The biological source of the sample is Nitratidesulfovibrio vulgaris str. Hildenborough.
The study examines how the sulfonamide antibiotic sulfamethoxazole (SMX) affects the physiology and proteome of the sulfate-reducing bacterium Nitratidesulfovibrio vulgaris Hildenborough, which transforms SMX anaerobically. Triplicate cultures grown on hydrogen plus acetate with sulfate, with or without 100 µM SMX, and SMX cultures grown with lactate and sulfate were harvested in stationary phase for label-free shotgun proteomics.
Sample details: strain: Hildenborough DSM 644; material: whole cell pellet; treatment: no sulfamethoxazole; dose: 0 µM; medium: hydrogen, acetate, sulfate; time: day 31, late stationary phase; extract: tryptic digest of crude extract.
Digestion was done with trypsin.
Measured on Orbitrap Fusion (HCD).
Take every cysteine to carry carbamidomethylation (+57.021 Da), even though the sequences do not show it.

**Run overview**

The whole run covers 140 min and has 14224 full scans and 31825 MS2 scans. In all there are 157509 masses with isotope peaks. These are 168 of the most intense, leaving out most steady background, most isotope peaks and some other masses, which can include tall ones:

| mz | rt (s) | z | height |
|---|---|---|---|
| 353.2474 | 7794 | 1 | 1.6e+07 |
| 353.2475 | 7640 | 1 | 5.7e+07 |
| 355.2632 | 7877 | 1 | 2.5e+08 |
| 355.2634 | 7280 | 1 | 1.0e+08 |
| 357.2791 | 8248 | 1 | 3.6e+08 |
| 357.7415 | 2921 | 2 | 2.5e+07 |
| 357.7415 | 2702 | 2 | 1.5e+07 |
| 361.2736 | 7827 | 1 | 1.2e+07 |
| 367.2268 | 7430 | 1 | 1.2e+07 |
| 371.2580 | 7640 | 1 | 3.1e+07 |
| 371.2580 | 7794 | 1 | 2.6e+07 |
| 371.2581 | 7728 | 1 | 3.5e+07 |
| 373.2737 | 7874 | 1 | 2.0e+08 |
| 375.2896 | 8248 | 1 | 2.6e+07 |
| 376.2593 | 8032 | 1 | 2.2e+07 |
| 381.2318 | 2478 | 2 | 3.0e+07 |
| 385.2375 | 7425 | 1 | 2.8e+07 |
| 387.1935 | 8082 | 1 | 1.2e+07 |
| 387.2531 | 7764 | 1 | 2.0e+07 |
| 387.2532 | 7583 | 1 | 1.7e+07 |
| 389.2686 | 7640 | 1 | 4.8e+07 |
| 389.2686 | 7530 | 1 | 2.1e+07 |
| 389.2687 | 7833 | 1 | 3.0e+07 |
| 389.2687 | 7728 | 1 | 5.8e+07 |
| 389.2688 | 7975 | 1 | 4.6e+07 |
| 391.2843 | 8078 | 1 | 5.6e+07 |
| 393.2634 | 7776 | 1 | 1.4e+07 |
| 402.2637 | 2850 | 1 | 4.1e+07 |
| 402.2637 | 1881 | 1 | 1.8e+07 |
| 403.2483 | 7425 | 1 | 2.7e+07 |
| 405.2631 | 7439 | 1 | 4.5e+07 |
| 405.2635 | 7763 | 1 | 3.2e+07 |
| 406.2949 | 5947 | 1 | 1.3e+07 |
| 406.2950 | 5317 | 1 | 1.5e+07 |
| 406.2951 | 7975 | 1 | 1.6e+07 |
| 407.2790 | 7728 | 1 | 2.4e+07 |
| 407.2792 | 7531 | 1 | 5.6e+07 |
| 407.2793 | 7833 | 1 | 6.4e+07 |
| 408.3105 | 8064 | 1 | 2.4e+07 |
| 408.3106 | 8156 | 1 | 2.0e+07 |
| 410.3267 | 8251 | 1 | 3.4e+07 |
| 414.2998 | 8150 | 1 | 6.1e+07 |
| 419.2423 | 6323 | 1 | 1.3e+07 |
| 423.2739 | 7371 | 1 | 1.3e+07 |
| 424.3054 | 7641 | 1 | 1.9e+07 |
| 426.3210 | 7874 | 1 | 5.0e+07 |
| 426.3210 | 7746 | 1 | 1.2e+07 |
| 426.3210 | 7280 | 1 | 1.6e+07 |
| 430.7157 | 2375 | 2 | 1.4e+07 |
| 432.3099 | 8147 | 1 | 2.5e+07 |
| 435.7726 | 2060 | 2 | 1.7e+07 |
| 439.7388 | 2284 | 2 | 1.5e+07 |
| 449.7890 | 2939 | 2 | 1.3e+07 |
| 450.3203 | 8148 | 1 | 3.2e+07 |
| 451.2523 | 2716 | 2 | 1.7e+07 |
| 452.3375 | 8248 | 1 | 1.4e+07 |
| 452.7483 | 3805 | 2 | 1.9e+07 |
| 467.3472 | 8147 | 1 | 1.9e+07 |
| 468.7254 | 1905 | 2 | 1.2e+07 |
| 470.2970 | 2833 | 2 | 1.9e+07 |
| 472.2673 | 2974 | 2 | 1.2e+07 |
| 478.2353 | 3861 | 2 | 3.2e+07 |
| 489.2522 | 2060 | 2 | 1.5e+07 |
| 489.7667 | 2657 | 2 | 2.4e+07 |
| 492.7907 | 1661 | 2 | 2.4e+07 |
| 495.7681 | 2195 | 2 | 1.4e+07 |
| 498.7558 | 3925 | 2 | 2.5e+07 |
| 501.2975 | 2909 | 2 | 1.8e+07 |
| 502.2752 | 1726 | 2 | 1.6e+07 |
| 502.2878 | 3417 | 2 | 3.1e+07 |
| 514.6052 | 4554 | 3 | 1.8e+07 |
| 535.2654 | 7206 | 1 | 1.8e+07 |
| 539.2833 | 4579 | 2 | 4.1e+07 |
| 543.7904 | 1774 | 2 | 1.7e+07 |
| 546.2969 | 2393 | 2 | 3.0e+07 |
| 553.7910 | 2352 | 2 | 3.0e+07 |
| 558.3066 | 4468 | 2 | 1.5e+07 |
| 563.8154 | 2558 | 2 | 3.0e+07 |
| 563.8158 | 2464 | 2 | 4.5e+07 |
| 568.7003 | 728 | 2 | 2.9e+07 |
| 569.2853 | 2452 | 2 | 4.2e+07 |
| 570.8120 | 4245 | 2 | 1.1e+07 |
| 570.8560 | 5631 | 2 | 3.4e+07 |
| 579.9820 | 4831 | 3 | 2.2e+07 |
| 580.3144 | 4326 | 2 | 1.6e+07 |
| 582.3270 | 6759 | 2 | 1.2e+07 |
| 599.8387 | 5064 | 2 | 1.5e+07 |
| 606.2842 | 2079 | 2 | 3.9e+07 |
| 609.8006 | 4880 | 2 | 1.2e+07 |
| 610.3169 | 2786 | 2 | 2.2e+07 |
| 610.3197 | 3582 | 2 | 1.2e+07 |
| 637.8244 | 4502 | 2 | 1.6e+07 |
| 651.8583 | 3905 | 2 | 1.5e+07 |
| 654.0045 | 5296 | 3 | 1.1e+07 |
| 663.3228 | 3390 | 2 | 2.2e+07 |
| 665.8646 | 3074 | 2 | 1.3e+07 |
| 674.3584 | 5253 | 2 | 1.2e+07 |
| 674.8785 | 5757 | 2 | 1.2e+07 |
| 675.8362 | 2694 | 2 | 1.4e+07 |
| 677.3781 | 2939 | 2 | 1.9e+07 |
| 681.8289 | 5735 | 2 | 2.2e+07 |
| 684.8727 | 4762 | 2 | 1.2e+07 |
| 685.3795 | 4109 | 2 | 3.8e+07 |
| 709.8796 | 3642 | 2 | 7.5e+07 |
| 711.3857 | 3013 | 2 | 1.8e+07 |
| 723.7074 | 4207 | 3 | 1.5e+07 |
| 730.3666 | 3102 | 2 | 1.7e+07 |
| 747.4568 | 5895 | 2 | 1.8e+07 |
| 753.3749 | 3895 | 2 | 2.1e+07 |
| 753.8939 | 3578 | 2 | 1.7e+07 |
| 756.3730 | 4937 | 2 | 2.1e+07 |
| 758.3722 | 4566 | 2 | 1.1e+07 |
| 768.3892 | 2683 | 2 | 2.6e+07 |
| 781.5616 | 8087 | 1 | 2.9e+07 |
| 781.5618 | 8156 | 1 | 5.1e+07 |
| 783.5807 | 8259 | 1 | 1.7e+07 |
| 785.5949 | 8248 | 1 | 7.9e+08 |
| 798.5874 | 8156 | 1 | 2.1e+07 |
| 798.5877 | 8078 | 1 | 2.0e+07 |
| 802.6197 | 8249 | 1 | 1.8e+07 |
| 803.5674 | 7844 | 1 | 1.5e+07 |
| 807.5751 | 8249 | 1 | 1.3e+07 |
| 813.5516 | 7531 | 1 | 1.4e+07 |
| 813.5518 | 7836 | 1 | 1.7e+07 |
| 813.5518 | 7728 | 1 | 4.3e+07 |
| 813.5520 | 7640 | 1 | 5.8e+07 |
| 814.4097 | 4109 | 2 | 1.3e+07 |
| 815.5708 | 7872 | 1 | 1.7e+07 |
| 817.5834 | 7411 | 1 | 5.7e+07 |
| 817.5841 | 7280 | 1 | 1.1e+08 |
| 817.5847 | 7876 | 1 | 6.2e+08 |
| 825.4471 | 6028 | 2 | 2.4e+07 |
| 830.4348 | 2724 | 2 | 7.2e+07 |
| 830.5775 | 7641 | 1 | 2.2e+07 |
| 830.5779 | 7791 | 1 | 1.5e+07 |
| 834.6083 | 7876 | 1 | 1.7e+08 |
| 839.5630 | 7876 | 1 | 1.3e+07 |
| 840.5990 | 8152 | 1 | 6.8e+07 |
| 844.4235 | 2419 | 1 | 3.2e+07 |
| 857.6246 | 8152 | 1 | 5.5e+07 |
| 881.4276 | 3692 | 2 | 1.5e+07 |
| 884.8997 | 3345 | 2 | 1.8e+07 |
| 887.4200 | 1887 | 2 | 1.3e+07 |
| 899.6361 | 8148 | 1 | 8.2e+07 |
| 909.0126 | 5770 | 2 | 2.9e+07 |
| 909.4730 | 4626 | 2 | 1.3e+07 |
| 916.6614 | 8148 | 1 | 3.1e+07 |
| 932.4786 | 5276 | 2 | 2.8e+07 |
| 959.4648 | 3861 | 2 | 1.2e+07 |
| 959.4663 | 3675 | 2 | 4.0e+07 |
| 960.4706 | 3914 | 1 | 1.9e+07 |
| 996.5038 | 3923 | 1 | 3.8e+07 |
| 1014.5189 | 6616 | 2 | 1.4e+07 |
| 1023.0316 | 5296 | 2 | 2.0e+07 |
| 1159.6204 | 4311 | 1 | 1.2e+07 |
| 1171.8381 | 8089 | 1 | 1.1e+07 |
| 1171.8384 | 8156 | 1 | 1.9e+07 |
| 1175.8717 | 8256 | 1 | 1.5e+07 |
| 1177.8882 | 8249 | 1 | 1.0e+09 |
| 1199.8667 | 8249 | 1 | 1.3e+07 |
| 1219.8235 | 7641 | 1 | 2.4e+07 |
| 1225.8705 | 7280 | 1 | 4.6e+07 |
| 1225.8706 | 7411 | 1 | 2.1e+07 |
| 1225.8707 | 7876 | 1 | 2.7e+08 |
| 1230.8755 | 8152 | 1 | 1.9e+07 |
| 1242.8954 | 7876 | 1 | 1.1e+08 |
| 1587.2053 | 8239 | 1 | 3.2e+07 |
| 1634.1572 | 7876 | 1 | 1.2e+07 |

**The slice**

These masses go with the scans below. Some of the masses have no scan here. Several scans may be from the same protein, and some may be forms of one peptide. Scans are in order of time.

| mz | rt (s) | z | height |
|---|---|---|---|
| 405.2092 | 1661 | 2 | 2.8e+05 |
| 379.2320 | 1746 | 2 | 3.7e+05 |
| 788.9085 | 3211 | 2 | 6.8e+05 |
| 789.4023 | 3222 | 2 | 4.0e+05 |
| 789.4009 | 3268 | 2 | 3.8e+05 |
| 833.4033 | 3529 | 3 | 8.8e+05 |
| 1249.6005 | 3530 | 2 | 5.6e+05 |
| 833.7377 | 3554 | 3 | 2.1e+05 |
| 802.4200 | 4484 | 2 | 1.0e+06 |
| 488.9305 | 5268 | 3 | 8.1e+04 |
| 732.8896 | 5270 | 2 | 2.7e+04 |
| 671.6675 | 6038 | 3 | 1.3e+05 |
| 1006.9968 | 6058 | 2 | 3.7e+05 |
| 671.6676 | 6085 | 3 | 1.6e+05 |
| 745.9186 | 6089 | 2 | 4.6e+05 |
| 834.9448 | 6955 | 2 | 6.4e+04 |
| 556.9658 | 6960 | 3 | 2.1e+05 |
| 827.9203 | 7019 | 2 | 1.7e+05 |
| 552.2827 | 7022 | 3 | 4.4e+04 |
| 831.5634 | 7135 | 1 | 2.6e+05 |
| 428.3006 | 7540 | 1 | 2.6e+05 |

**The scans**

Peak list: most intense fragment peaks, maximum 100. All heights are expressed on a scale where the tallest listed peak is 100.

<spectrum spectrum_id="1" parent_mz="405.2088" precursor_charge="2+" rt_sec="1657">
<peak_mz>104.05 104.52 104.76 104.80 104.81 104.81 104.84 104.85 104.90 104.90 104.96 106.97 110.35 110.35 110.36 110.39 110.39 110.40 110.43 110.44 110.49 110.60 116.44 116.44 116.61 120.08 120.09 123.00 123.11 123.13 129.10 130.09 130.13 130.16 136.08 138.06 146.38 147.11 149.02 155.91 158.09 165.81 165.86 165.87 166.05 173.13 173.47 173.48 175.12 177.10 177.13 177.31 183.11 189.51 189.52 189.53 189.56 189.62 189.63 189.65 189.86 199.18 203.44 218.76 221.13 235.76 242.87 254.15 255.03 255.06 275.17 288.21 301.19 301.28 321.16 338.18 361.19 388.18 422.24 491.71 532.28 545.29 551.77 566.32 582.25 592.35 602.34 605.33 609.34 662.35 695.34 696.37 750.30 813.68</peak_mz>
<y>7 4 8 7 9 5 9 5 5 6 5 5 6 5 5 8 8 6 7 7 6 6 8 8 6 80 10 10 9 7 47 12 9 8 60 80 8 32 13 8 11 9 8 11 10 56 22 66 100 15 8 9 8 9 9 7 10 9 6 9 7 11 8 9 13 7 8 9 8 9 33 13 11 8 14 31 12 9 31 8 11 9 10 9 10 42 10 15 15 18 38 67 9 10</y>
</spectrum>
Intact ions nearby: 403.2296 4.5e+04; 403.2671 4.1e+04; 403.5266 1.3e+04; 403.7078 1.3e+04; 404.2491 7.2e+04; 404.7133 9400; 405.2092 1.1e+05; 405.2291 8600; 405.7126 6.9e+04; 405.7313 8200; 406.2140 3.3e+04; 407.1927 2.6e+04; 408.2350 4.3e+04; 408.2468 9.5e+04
Hits: no confident match

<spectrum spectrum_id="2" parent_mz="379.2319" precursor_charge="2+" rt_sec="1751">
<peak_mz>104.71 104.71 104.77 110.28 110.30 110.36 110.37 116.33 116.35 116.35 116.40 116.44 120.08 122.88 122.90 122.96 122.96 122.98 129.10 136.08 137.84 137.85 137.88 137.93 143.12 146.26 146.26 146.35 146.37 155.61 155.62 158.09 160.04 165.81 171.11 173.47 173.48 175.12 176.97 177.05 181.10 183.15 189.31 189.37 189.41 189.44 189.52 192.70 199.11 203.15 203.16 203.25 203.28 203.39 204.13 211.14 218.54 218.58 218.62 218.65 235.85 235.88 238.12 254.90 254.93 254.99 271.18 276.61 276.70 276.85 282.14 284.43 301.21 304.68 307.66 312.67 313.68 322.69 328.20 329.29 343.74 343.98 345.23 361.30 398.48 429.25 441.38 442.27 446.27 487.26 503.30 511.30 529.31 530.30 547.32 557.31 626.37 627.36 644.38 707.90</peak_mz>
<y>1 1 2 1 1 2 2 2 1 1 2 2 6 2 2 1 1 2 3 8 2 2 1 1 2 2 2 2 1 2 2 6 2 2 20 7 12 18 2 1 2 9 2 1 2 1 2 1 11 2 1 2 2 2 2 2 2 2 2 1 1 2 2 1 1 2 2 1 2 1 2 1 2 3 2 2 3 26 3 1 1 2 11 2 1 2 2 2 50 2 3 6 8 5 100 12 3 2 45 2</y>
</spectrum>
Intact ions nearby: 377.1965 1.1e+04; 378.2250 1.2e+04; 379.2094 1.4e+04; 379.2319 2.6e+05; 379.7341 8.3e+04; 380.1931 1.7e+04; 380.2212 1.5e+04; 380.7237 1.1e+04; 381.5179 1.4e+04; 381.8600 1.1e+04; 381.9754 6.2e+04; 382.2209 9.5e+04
Hits:
1) LPTTGLR - 90%
Source protein: NAD-dependent epimerase/dehydratase family protein (DVU_3356, Q725R8)
Fragment ions:
| m/z | ion |
|---|---|
| 547.32 | y5 |
| 446.27 | y4 |
| 644.38 | y6 |
| 322.69 | y6++ |
| 171.11 | int. GL |
| 175.12 | y1 |
| 199.11 | int. PT |
| 345.23 | y3 |
| 183.15 | a2 |
| 529.31 | y5-H2O |
| 158.09 | y1-NH3 |
| 530.30 | y5-NH3 |
| 328.20 | y3-NH3 |
| 626.37 | y6-H2O |
| 313.68 | y6-H2O++ |
| 429.25 | y4-NH3 |
| 211.14 | b2 |
| 181.10 | int. PT-H2O |
| 271.18 | y2-NH3 |
| 143.12 | int. GL-CO |
| 627.36 | y6-NH3 |

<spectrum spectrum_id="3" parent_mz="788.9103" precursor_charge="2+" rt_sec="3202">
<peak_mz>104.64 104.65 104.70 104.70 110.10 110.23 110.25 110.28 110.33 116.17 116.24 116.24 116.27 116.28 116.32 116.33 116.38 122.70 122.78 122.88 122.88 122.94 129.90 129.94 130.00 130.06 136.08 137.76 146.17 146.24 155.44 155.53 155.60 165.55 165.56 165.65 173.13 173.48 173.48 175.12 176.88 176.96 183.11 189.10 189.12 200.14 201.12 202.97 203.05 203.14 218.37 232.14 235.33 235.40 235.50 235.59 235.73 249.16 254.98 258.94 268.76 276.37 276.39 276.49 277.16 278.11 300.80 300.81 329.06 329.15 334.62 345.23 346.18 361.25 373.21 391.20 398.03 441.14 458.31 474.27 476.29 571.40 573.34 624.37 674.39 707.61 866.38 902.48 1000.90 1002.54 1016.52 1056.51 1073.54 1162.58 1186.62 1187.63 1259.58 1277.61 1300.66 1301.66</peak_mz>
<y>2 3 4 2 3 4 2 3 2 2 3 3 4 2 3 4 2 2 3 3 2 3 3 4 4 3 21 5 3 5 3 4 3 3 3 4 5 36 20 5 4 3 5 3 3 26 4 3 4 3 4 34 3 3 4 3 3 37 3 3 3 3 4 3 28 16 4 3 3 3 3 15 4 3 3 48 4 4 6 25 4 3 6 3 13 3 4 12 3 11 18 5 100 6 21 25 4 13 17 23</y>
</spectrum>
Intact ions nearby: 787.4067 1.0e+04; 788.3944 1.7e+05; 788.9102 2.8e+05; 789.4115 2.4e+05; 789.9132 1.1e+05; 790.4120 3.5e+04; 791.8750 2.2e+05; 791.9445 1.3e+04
Hits:
1) IYNIGNNNTVELGR - 99%
Source protein: NAD-dependent epimerase/dehydratase family protein (DVU_3356, Q725R8)
Fragment ions:
| m/z | ion |
|---|---|
| 1073.54 | y10 |
| 391.20 | b3 |
| 249.16 | a2 |
| 232.14 | y2 |
| 277.16 | b2 |
| 1187.63 | y11 isotope |
| 474.27 | y4 |
| 1301.66 | y12 isotope |
| 1186.62 | y11 |
| 136.08 | imm. Y |
| 1016.52 | y9 |
| 1300.66 | y12 |
| 278.11 | int. YN |
| 345.23 | y3 |
| 674.39 | y6 |
| 902.48 | y8 |
| 573.34 | y5 |
| 175.12 | y1 |
| 1056.51 | y10-NH3 |
| 173.13 | int. TV-CO |
| 183.11 | int. TV-H2O |
| 201.12 | int. TV |

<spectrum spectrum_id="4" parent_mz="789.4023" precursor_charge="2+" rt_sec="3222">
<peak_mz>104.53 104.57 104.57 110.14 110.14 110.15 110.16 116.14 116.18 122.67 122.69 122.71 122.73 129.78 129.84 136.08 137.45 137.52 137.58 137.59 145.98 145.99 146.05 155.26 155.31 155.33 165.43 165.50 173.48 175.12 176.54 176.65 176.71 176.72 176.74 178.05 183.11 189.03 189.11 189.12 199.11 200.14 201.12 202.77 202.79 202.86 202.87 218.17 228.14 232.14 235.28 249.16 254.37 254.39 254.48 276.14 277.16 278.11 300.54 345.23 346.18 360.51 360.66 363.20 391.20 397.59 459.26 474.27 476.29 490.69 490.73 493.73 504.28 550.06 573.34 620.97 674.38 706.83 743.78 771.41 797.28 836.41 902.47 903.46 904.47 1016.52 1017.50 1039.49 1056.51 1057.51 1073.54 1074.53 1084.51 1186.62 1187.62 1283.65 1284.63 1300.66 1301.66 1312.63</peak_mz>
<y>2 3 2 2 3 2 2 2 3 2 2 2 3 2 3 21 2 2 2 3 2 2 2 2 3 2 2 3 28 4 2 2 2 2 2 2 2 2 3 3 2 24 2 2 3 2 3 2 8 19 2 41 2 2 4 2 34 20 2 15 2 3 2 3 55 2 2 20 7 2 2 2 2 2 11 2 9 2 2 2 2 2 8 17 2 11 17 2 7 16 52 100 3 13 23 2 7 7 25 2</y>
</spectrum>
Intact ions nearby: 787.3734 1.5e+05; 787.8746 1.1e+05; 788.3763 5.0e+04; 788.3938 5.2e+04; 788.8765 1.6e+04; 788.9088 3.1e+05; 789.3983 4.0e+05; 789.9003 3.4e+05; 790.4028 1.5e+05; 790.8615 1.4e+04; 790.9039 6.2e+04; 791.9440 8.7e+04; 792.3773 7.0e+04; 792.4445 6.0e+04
Hits:
1) IYNIGNN(deam)NTVELGR - 35%
2) IYNIGN(deam)NNTVELGR - 35%
3) IYNIGNNN(deam)TVELGR - 25%
Localization is not certain.
Source protein: NAD-dependent epimerase/dehydratase family protein (DVU_3356, Q725R8)
Fragment ions for the first candidate:
| m/z | ion |
|---|---|
| 1074.53 | y10 |
| 391.20 | b3 |
| 249.16 | a2 |
| 277.16 | b2 |
| 1301.66 | y12 |
| 200.14 | int. NI-CO |
| 1187.62 | y11 |
| 136.08 | imm. Y |
| 278.11 | int. YN |
| 474.27 | y4 |
| 232.14 | y2 |
| 1017.50 | y9 |
| 903.46 | y8 |
| 1057.51 | y10-NH3 |
| 345.23 | y3 |
| 573.34 | y5 |
| 674.38 | y6 |
| 228.14 | int. NI |
| 476.29 | a4 |
| 1284.63 | y12-NH3 |
| 1056.51 | y10-H2O |
| 175.12 | y1 |
| 363.20 | a3 |
| 1283.65 | y12-H2O |
| 771.41 | y7-NH3 |
| 504.28 | b4 |
| 183.11 | int. TV-H2O |
| 201.12 | int. TV |

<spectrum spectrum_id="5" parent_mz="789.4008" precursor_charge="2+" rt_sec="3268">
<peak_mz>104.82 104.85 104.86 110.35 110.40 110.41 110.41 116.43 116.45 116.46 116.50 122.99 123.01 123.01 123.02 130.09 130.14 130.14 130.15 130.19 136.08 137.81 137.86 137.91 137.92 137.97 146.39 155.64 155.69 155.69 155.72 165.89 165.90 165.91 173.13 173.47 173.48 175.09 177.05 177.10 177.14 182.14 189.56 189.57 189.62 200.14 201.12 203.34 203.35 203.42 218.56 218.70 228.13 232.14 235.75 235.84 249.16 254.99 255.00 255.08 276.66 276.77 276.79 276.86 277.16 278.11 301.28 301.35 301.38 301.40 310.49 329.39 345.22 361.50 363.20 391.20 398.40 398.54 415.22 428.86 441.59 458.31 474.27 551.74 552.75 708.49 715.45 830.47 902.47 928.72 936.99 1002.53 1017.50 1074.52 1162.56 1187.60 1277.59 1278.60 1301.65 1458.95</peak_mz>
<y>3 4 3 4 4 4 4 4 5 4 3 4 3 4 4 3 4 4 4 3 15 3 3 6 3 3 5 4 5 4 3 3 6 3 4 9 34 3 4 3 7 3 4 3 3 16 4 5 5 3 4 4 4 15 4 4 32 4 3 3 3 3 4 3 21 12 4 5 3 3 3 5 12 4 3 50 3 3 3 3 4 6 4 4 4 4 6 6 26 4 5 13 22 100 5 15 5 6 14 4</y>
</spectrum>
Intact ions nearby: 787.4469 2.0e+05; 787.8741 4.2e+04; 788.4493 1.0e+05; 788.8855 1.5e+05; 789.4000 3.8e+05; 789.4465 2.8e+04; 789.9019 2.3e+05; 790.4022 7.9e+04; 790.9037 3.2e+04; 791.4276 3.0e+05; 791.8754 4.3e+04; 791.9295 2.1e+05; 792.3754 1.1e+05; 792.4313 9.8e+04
Against scan 3, the neutral mass is about 0.98 Da heavier. The peaks in common include that scan's b2, b3, y2, y3, y4 and y8. Moved by the same mass: scan 3's y9 to 1017.50, y10 to 1074.52, y11 to 1187.60, y12 to 1301.65.
Hits:
1) IYNIGN(deam)NNTVELGR - 98%
Source protein: NAD-dependent epimerase/dehydratase family protein (DVU_3356, Q725R8)
Fragment ions:
| m/z | ion |
|---|---|
| 1074.52 | y10 |
| 391.20 | b3 |
| 249.16 | a2 |
| 902.47 | y8 |
| 1017.50 | y9 |
| 277.16 | b2 |
| 200.14 | int. NI-CO |
| 1187.60 | y11 |
| 136.08 | imm. Y |
| 232.14 | y2 |
| 1301.65 | y12 |
| 278.11 | int. YN |
| 345.22 | y3 |
| 474.27 | y4 |
| 201.12 | int. TV |
| 173.13 | int. TV-CO |
| 228.13 | int. NI |
| 363.20 | a3 |

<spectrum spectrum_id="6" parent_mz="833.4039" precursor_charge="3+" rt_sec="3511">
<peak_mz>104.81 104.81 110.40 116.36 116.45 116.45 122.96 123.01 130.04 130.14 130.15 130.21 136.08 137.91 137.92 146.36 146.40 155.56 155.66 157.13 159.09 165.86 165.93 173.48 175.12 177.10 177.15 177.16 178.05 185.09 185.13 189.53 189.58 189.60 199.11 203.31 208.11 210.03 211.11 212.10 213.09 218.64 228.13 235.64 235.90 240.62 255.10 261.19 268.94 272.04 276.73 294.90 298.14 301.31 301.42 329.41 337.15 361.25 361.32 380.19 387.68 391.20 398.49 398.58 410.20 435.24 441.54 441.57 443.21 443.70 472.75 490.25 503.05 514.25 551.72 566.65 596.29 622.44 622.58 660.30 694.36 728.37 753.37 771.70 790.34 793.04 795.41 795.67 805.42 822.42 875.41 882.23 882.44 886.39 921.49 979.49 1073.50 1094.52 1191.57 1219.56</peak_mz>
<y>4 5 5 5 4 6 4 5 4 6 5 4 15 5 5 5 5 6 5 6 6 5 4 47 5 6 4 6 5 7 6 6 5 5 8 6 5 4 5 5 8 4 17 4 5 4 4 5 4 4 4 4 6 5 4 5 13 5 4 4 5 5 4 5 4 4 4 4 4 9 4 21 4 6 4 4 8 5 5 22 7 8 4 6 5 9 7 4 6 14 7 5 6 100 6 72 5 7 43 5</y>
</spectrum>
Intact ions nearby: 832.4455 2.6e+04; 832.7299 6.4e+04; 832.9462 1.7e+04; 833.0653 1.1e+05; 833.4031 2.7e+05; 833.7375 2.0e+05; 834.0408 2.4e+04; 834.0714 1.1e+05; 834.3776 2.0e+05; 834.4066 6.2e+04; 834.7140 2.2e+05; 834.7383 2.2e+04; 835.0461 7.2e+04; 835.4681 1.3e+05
Hits:
1) LNPTPNPAWTGSAPDPSTSTAPYR - 90%
Source protein: NAD-dependent epimerase/dehydratase family protein (DVU_3356, Q725R8)
Fragment ions:
| m/z | ion |
|---|---|
| 979.49 | y9 |
| 1191.57 | y11 |
| 490.25 | y9++ |
| 228.13 | b2 |
| 136.08 | imm. Y |
| 596.29 | y11++ |
| 694.36 | y6 |
| 795.41 | y7 |
| 1094.52 | y10 |
| 882.44 | y8 |
| 159.09 | imm. W |
| 805.42 | b8 |
| 175.12 | y1 |
| 211.11 | b2-NH3 |
| 380.19 | int. PNPA |
| 410.20 | int. NPTP |
| 435.24 | y3 |

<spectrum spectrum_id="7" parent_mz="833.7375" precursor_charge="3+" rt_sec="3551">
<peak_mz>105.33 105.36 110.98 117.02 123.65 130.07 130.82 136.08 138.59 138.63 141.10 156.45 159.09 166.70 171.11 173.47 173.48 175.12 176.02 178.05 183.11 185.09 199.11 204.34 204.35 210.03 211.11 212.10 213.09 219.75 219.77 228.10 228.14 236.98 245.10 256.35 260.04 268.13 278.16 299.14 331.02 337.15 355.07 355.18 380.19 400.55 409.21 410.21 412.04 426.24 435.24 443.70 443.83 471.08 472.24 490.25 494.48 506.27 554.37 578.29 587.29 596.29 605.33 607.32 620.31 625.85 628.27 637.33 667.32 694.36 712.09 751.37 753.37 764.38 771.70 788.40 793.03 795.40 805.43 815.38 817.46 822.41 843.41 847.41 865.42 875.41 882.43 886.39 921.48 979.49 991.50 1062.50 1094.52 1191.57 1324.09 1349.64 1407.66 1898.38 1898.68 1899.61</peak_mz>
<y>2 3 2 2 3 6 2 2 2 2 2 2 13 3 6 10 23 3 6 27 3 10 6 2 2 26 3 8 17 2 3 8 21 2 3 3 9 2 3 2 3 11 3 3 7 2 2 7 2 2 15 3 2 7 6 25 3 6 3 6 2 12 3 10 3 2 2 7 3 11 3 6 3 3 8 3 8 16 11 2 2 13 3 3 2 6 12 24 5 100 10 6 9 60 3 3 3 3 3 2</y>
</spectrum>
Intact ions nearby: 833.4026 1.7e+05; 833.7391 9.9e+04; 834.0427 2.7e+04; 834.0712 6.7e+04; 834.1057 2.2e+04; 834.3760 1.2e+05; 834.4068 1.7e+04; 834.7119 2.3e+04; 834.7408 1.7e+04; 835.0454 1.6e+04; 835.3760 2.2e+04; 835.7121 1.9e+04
Hits:
1) LNPTPNPAWTGSAPDPSTSTAPYR at M+1 - 99%
Source protein: NAD-dependent epimerase/dehydratase family protein (DVU_3356, Q725R8)
Fragment ions:
| m/z | ion |
|---|---|
| 979.49 | y9 |
| 1191.57 | y11 |
| 490.25 | y9++ |
| 228.14 | b2 |
| 213.09 | int. PD |
| 795.40 | y7 |
| 435.24 | y3 |
| 159.09 | imm. W |
| 882.43 | y8 |
| 596.29 | y11++ |
| 805.43 | b8 |
| 694.36 | y6 |
| 185.09 | int. PS |
| 991.50 | b9 |
| 607.32 | y5 |
| 1094.52 | y10 |
| 212.10 | int. NP |
| 410.21 | int. NPTP |
| 380.19 | int. PNPA |
| 637.33 | b6 |
| 171.11 | int. PT-CO |
| 199.11 | int. PT |
| 578.29 | int. PTPNPA |
| 506.27 | y4 |
| 175.12 | y1 |
| 788.40 | b8-NH3 |
| 667.32 | int. PNPAWT |
| 620.31 | b6-NH3 |
| 1349.64 | y13 |
| 355.18 | int. PAW |
| 211.11 | b2-NH3 |
| 426.24 | b4 |
| 136.08 | imm. Y |
| 587.29 | y11-H2O++ |
| 409.21 | b4-NH3 |
| 865.42 | y8-NH3 |

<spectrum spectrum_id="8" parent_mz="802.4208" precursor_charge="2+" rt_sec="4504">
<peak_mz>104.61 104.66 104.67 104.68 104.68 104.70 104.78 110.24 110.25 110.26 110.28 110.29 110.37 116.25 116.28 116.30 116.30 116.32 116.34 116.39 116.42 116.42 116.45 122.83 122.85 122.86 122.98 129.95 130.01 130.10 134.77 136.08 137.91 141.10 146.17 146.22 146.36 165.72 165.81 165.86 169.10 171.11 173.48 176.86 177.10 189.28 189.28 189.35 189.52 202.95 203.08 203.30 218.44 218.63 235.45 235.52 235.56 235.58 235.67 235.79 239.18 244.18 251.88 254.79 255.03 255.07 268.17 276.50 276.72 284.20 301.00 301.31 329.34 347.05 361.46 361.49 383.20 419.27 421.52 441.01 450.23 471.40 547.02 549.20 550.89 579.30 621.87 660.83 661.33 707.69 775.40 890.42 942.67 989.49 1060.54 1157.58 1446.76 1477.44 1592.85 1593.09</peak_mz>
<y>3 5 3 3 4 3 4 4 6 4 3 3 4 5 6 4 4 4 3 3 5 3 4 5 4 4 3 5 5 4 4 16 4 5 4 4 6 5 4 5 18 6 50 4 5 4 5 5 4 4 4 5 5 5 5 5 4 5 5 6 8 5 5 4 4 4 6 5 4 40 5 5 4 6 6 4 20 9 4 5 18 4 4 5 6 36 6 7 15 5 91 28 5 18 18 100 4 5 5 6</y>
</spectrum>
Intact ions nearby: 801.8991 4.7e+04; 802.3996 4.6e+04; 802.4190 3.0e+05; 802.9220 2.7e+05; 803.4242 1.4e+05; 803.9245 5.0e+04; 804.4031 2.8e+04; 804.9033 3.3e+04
Hits: no peptide assigned

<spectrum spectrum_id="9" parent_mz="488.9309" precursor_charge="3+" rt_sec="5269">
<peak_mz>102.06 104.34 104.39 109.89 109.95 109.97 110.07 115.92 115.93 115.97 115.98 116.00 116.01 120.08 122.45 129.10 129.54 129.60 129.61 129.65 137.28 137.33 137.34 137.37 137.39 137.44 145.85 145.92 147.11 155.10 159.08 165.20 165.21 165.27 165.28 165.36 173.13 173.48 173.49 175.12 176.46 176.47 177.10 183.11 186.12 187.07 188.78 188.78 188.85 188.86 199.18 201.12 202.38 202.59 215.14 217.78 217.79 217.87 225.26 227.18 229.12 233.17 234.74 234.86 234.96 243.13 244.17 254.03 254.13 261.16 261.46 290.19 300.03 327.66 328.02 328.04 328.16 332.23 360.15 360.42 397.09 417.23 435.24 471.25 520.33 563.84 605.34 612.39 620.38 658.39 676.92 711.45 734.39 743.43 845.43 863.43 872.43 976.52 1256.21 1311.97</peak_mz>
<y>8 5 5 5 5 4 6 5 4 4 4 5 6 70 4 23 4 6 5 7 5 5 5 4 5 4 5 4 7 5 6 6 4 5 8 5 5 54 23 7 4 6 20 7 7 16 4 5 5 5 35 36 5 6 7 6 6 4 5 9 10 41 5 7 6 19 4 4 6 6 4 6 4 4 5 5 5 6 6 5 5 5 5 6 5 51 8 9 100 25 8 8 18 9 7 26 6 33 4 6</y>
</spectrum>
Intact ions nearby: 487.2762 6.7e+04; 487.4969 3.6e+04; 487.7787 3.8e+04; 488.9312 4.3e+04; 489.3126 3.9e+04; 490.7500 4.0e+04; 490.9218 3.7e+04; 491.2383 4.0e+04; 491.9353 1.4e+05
Hits:
1) FIEVLEECLGKK - 99%
Source protein: NAD-dependent epimerase/dehydratase family protein (DVU_3356, Q725R8)
Fragment ions:
| m/z | ion |
|---|---|
| 120.08 | imm. F |
| 233.17 | a2 |
| 976.52 | y8 |
| 863.43 | y7 |
| 129.10 | y1-H2O |
| 734.39 | y6 |
| 102.06 | imm. E |
| 605.34 | y5 |
| 147.11 | y1 |
| 845.43 | y7-H2O |
| 332.23 | y3 |
| 261.16 | b2 |

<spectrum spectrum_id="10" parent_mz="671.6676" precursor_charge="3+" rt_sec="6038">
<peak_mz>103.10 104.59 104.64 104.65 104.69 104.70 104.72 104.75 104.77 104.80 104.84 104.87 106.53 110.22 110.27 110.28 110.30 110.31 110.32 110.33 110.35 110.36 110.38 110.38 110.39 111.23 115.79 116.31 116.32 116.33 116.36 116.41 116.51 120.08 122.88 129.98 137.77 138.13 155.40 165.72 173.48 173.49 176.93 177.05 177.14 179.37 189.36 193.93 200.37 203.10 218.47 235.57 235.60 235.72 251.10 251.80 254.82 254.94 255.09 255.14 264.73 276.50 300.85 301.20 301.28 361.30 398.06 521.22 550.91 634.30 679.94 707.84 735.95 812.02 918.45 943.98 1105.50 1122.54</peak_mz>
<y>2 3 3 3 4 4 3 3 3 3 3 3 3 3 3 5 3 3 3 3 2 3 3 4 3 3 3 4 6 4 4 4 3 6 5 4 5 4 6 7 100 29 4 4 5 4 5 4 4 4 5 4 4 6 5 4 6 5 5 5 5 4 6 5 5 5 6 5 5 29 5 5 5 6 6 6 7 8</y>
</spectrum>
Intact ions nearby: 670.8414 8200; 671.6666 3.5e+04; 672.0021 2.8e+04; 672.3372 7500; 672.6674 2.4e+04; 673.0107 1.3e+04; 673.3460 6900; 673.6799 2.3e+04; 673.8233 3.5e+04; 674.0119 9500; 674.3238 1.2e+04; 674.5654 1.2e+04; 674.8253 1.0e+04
Hits:
1) SYVQSNLVGFGNILEGCR - 90%
Source protein: NAD-dependent epimerase/dehydratase family protein (DVU_3356, Q725R8)
Fragment ions:
| m/z | ion |
|---|---|
| 634.30 | y5 |
| 1122.54 | y10 |
| 918.45 | y8 |
| 120.08 | imm. F |
| 521.22 | y4 |
| 251.10 | b2 |

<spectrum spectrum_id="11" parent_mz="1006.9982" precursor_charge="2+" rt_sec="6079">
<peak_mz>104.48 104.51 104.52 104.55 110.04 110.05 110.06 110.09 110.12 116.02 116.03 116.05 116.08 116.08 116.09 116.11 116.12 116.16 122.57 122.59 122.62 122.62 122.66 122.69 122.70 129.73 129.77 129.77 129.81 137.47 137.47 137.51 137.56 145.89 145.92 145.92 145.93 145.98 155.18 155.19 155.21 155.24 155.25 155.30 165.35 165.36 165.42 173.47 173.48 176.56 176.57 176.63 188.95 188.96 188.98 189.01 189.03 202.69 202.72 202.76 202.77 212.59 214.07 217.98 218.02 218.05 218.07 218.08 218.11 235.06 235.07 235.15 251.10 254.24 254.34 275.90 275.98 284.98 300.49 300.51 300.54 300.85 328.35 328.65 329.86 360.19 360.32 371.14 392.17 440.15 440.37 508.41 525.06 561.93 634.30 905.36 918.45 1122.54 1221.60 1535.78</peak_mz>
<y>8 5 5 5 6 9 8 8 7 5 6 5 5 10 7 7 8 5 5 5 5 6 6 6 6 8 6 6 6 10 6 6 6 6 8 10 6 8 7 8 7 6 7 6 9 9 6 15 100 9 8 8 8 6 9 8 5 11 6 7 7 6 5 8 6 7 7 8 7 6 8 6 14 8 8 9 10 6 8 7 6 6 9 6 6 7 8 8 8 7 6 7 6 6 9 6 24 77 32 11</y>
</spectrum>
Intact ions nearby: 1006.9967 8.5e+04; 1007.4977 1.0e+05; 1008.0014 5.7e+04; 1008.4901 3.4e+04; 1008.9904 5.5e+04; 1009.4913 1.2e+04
The same neutral mass as scan 10, in a different charge state. Shared peaks include scan 10's b2, y5, y8 and y10.
Hits:
1) SYVQSNLVGFGNILEGCR - 90%
Source protein: NAD-dependent epimerase/dehydratase family protein (DVU_3356, Q725R8)
Fragment ions:
| m/z | ion |
|---|---|
| 1122.54 | y10 |
| 1221.60 | y11 |
| 918.45 | y8 |
| 251.10 | b2 |
| 1535.78 | y14 |
| 634.30 | y5 |
| 392.17 | y3 |

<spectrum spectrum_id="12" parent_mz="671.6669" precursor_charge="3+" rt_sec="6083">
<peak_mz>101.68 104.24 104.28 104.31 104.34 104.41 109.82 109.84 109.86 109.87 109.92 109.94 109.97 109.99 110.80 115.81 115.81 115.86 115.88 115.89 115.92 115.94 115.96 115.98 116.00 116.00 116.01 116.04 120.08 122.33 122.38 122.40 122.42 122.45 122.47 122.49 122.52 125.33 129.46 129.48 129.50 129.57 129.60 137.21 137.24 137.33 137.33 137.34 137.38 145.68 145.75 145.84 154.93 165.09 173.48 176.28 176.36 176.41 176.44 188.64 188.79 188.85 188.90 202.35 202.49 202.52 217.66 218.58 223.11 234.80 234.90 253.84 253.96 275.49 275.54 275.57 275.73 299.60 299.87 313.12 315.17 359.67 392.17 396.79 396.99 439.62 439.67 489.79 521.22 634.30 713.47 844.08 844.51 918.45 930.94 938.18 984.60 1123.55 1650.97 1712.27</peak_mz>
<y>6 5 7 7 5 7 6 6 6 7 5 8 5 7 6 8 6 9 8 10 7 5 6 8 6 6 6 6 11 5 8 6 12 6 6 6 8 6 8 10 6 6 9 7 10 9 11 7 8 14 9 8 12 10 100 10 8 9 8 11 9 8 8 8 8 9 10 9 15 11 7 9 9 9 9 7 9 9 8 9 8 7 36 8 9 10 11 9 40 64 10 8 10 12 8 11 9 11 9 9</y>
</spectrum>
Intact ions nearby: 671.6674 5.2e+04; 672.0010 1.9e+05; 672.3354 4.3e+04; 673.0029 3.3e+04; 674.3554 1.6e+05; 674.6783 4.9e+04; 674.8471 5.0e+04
Same precursor as scan 10. The peaks in common include that scan's y4, y5 and y8.
Hits:
1) SYVQSNLVGFGNILEGCR - 60%
Source protein: NAD-dependent epimerase/dehydratase family protein (DVU_3356, Q725R8), if the peptide is right
Fragment ions:
| m/z | ion |
|---|---|
| 634.30 | y5 |
| 521.22 | y4 |
| 392.17 | y3 |
| 223.11 | a2 |
| 918.45 | y8 |
| 120.08 | imm. F |

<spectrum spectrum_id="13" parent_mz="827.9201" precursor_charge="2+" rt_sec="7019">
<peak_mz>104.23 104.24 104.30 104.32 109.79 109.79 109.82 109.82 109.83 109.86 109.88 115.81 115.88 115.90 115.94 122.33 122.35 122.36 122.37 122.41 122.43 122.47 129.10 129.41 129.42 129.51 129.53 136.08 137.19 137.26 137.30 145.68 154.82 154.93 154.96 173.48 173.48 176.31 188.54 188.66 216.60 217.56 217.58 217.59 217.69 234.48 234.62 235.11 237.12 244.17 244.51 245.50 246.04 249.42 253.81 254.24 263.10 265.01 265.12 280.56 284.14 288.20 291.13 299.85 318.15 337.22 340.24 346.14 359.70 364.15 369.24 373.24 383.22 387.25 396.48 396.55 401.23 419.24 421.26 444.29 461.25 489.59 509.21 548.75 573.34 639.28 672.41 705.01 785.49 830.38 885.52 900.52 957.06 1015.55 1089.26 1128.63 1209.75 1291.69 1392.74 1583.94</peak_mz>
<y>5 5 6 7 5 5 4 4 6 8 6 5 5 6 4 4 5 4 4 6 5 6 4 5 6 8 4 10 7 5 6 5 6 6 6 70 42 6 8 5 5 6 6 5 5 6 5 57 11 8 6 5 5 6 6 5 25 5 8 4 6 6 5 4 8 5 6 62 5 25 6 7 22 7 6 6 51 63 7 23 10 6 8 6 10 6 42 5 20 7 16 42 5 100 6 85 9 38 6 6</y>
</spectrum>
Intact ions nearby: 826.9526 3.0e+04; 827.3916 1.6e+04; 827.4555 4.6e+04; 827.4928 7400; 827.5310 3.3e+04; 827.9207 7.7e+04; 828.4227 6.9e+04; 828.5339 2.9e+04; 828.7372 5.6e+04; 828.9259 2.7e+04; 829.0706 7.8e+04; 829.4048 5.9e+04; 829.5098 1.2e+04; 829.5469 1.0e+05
Hits:
1) DFTYIDDIVEGVLR - 99%
Source protein: NAD-dependent epimerase/dehydratase family protein (DVU_3356, Q725R8)
Fragment ions:
| m/z | ion |
|---|---|
| 1015.55 | y9 |
| 1128.63 | y10 |
| 346.14 | b3-H2O |
| 235.11 | a2 |
| 900.52 | y8 |
| 672.41 | y6 |
| 1291.69 | y11 |
| 364.15 | b3 |
| 263.10 | b2 |
| 444.29 | y4 |
| 785.49 | y7 |
| 237.12 | int. TY-CO |
| 136.08 | imm. Y |
| 573.34 | y5 |
| 265.12 | int. TY |
| 509.21 | b4-H2O |
| 1392.74 | y12 |
| 288.20 | y2 |

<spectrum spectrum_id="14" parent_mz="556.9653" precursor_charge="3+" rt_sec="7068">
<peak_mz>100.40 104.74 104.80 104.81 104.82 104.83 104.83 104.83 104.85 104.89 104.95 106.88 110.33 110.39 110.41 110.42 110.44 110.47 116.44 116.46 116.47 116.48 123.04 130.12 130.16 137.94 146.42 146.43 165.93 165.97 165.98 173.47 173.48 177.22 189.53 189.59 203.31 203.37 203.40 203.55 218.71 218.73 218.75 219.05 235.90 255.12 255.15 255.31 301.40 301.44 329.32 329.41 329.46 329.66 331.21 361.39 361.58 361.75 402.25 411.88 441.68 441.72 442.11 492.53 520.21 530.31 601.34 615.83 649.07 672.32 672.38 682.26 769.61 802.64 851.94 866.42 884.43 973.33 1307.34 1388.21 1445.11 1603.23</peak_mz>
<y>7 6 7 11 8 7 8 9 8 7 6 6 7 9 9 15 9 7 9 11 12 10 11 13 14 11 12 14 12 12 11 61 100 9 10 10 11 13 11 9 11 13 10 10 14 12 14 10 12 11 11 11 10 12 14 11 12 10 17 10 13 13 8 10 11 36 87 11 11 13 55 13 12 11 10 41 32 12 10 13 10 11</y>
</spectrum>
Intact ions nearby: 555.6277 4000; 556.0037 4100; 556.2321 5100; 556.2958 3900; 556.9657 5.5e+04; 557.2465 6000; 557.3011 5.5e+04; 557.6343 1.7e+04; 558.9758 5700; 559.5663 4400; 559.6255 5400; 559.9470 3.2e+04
Hits:
1) EGFTHVVNLAAQAGVR - 90%
Source protein: NAD-dependent epimerase/dehydratase family protein (DVU_3356, Q725R8)
Fragment ions:
| m/z | ion |
|---|---|
| 601.34 | y6 |
| 672.38 | y7 |
| 866.42 | b8-H2O |
| 530.31 | y5 |
| 884.43 | b8 |
| 402.25 | y4 |
| 331.21 | y3 |

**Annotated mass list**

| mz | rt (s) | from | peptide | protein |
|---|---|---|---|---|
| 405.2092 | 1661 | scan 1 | unknown | - |
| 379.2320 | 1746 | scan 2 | LPTTGLR | NAD-dependent epimerase/dehydratase family protein (Q725R8) |
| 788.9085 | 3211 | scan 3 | IYNIGNNNTVELGR | NAD-dependent epimerase/dehydratase family protein (Q725R8) |
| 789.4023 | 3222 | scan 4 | IYNIGNN(deam)NTVELGR (site uncertain) | NAD-dependent epimerase/dehydratase family protein (Q725R8) |
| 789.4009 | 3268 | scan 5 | IYNIGN(deam)NNTVELGR | NAD-dependent epimerase/dehydratase family protein (Q725R8) |
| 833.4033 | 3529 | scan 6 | LNPTPNPAWTGSAPDPSTSTAPYR | NAD-dependent epimerase/dehydratase family protein (Q725R8) |
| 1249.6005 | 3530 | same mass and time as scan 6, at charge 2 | LNPTPNPAWTGSAPDPSTSTAPYR | NAD-dependent epimerase/dehydratase family protein (Q725R8) |
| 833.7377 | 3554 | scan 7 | LNPTPNPAWTGSAPDPSTSTAPYR at M+1 | NAD-dependent epimerase/dehydratase family protein (Q725R8) |
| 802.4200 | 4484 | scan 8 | unknown | - |
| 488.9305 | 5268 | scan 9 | FIEVLEECLGKK | NAD-dependent epimerase/dehydratase family protein (Q725R8) |
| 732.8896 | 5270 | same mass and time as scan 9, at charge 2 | FIEVLEECLGKK | NAD-dependent epimerase/dehydratase family protein (Q725R8) |
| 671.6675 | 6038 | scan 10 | SYVQSNLVGFGNILEGCR | NAD-dependent epimerase/dehydratase family protein (Q725R8) |
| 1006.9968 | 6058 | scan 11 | SYVQSNLVGFGNILEGCR | NAD-dependent epimerase/dehydratase family protein (Q725R8) |
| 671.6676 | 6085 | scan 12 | SYVQSNLVGFGNILEGCR (uncertain) | NAD-dependent epimerase/dehydratase family protein (Q725R8), if the peptide is right |
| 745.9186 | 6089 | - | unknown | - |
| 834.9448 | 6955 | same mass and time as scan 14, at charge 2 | EGFTHVVNLAAQAGVR | NAD-dependent epimerase/dehydratase family protein (Q725R8) |
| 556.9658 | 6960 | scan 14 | EGFTHVVNLAAQAGVR | NAD-dependent epimerase/dehydratase family protein (Q725R8) |
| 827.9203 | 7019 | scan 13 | DFTYIDDIVEGVLR | NAD-dependent epimerase/dehydratase family protein (Q725R8) |
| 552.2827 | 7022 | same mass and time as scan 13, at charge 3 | DFTYIDDIVEGVLR | NAD-dependent epimerase/dehydratase family protein (Q725R8) |
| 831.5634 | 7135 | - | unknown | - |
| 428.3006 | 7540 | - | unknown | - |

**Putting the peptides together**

- Scans 2, 3, 4, 5, 6, 7, 9, 10, 11, 13 and 14: 7 peptides of NAD-dependent epimerase/dehydratase family protein (DVU_3356, Q725R8). These scans cover residues 75-90, 98-115, 172-178, 217-230 and 234-283 of its 335 residues. Scan 12 may belong here too.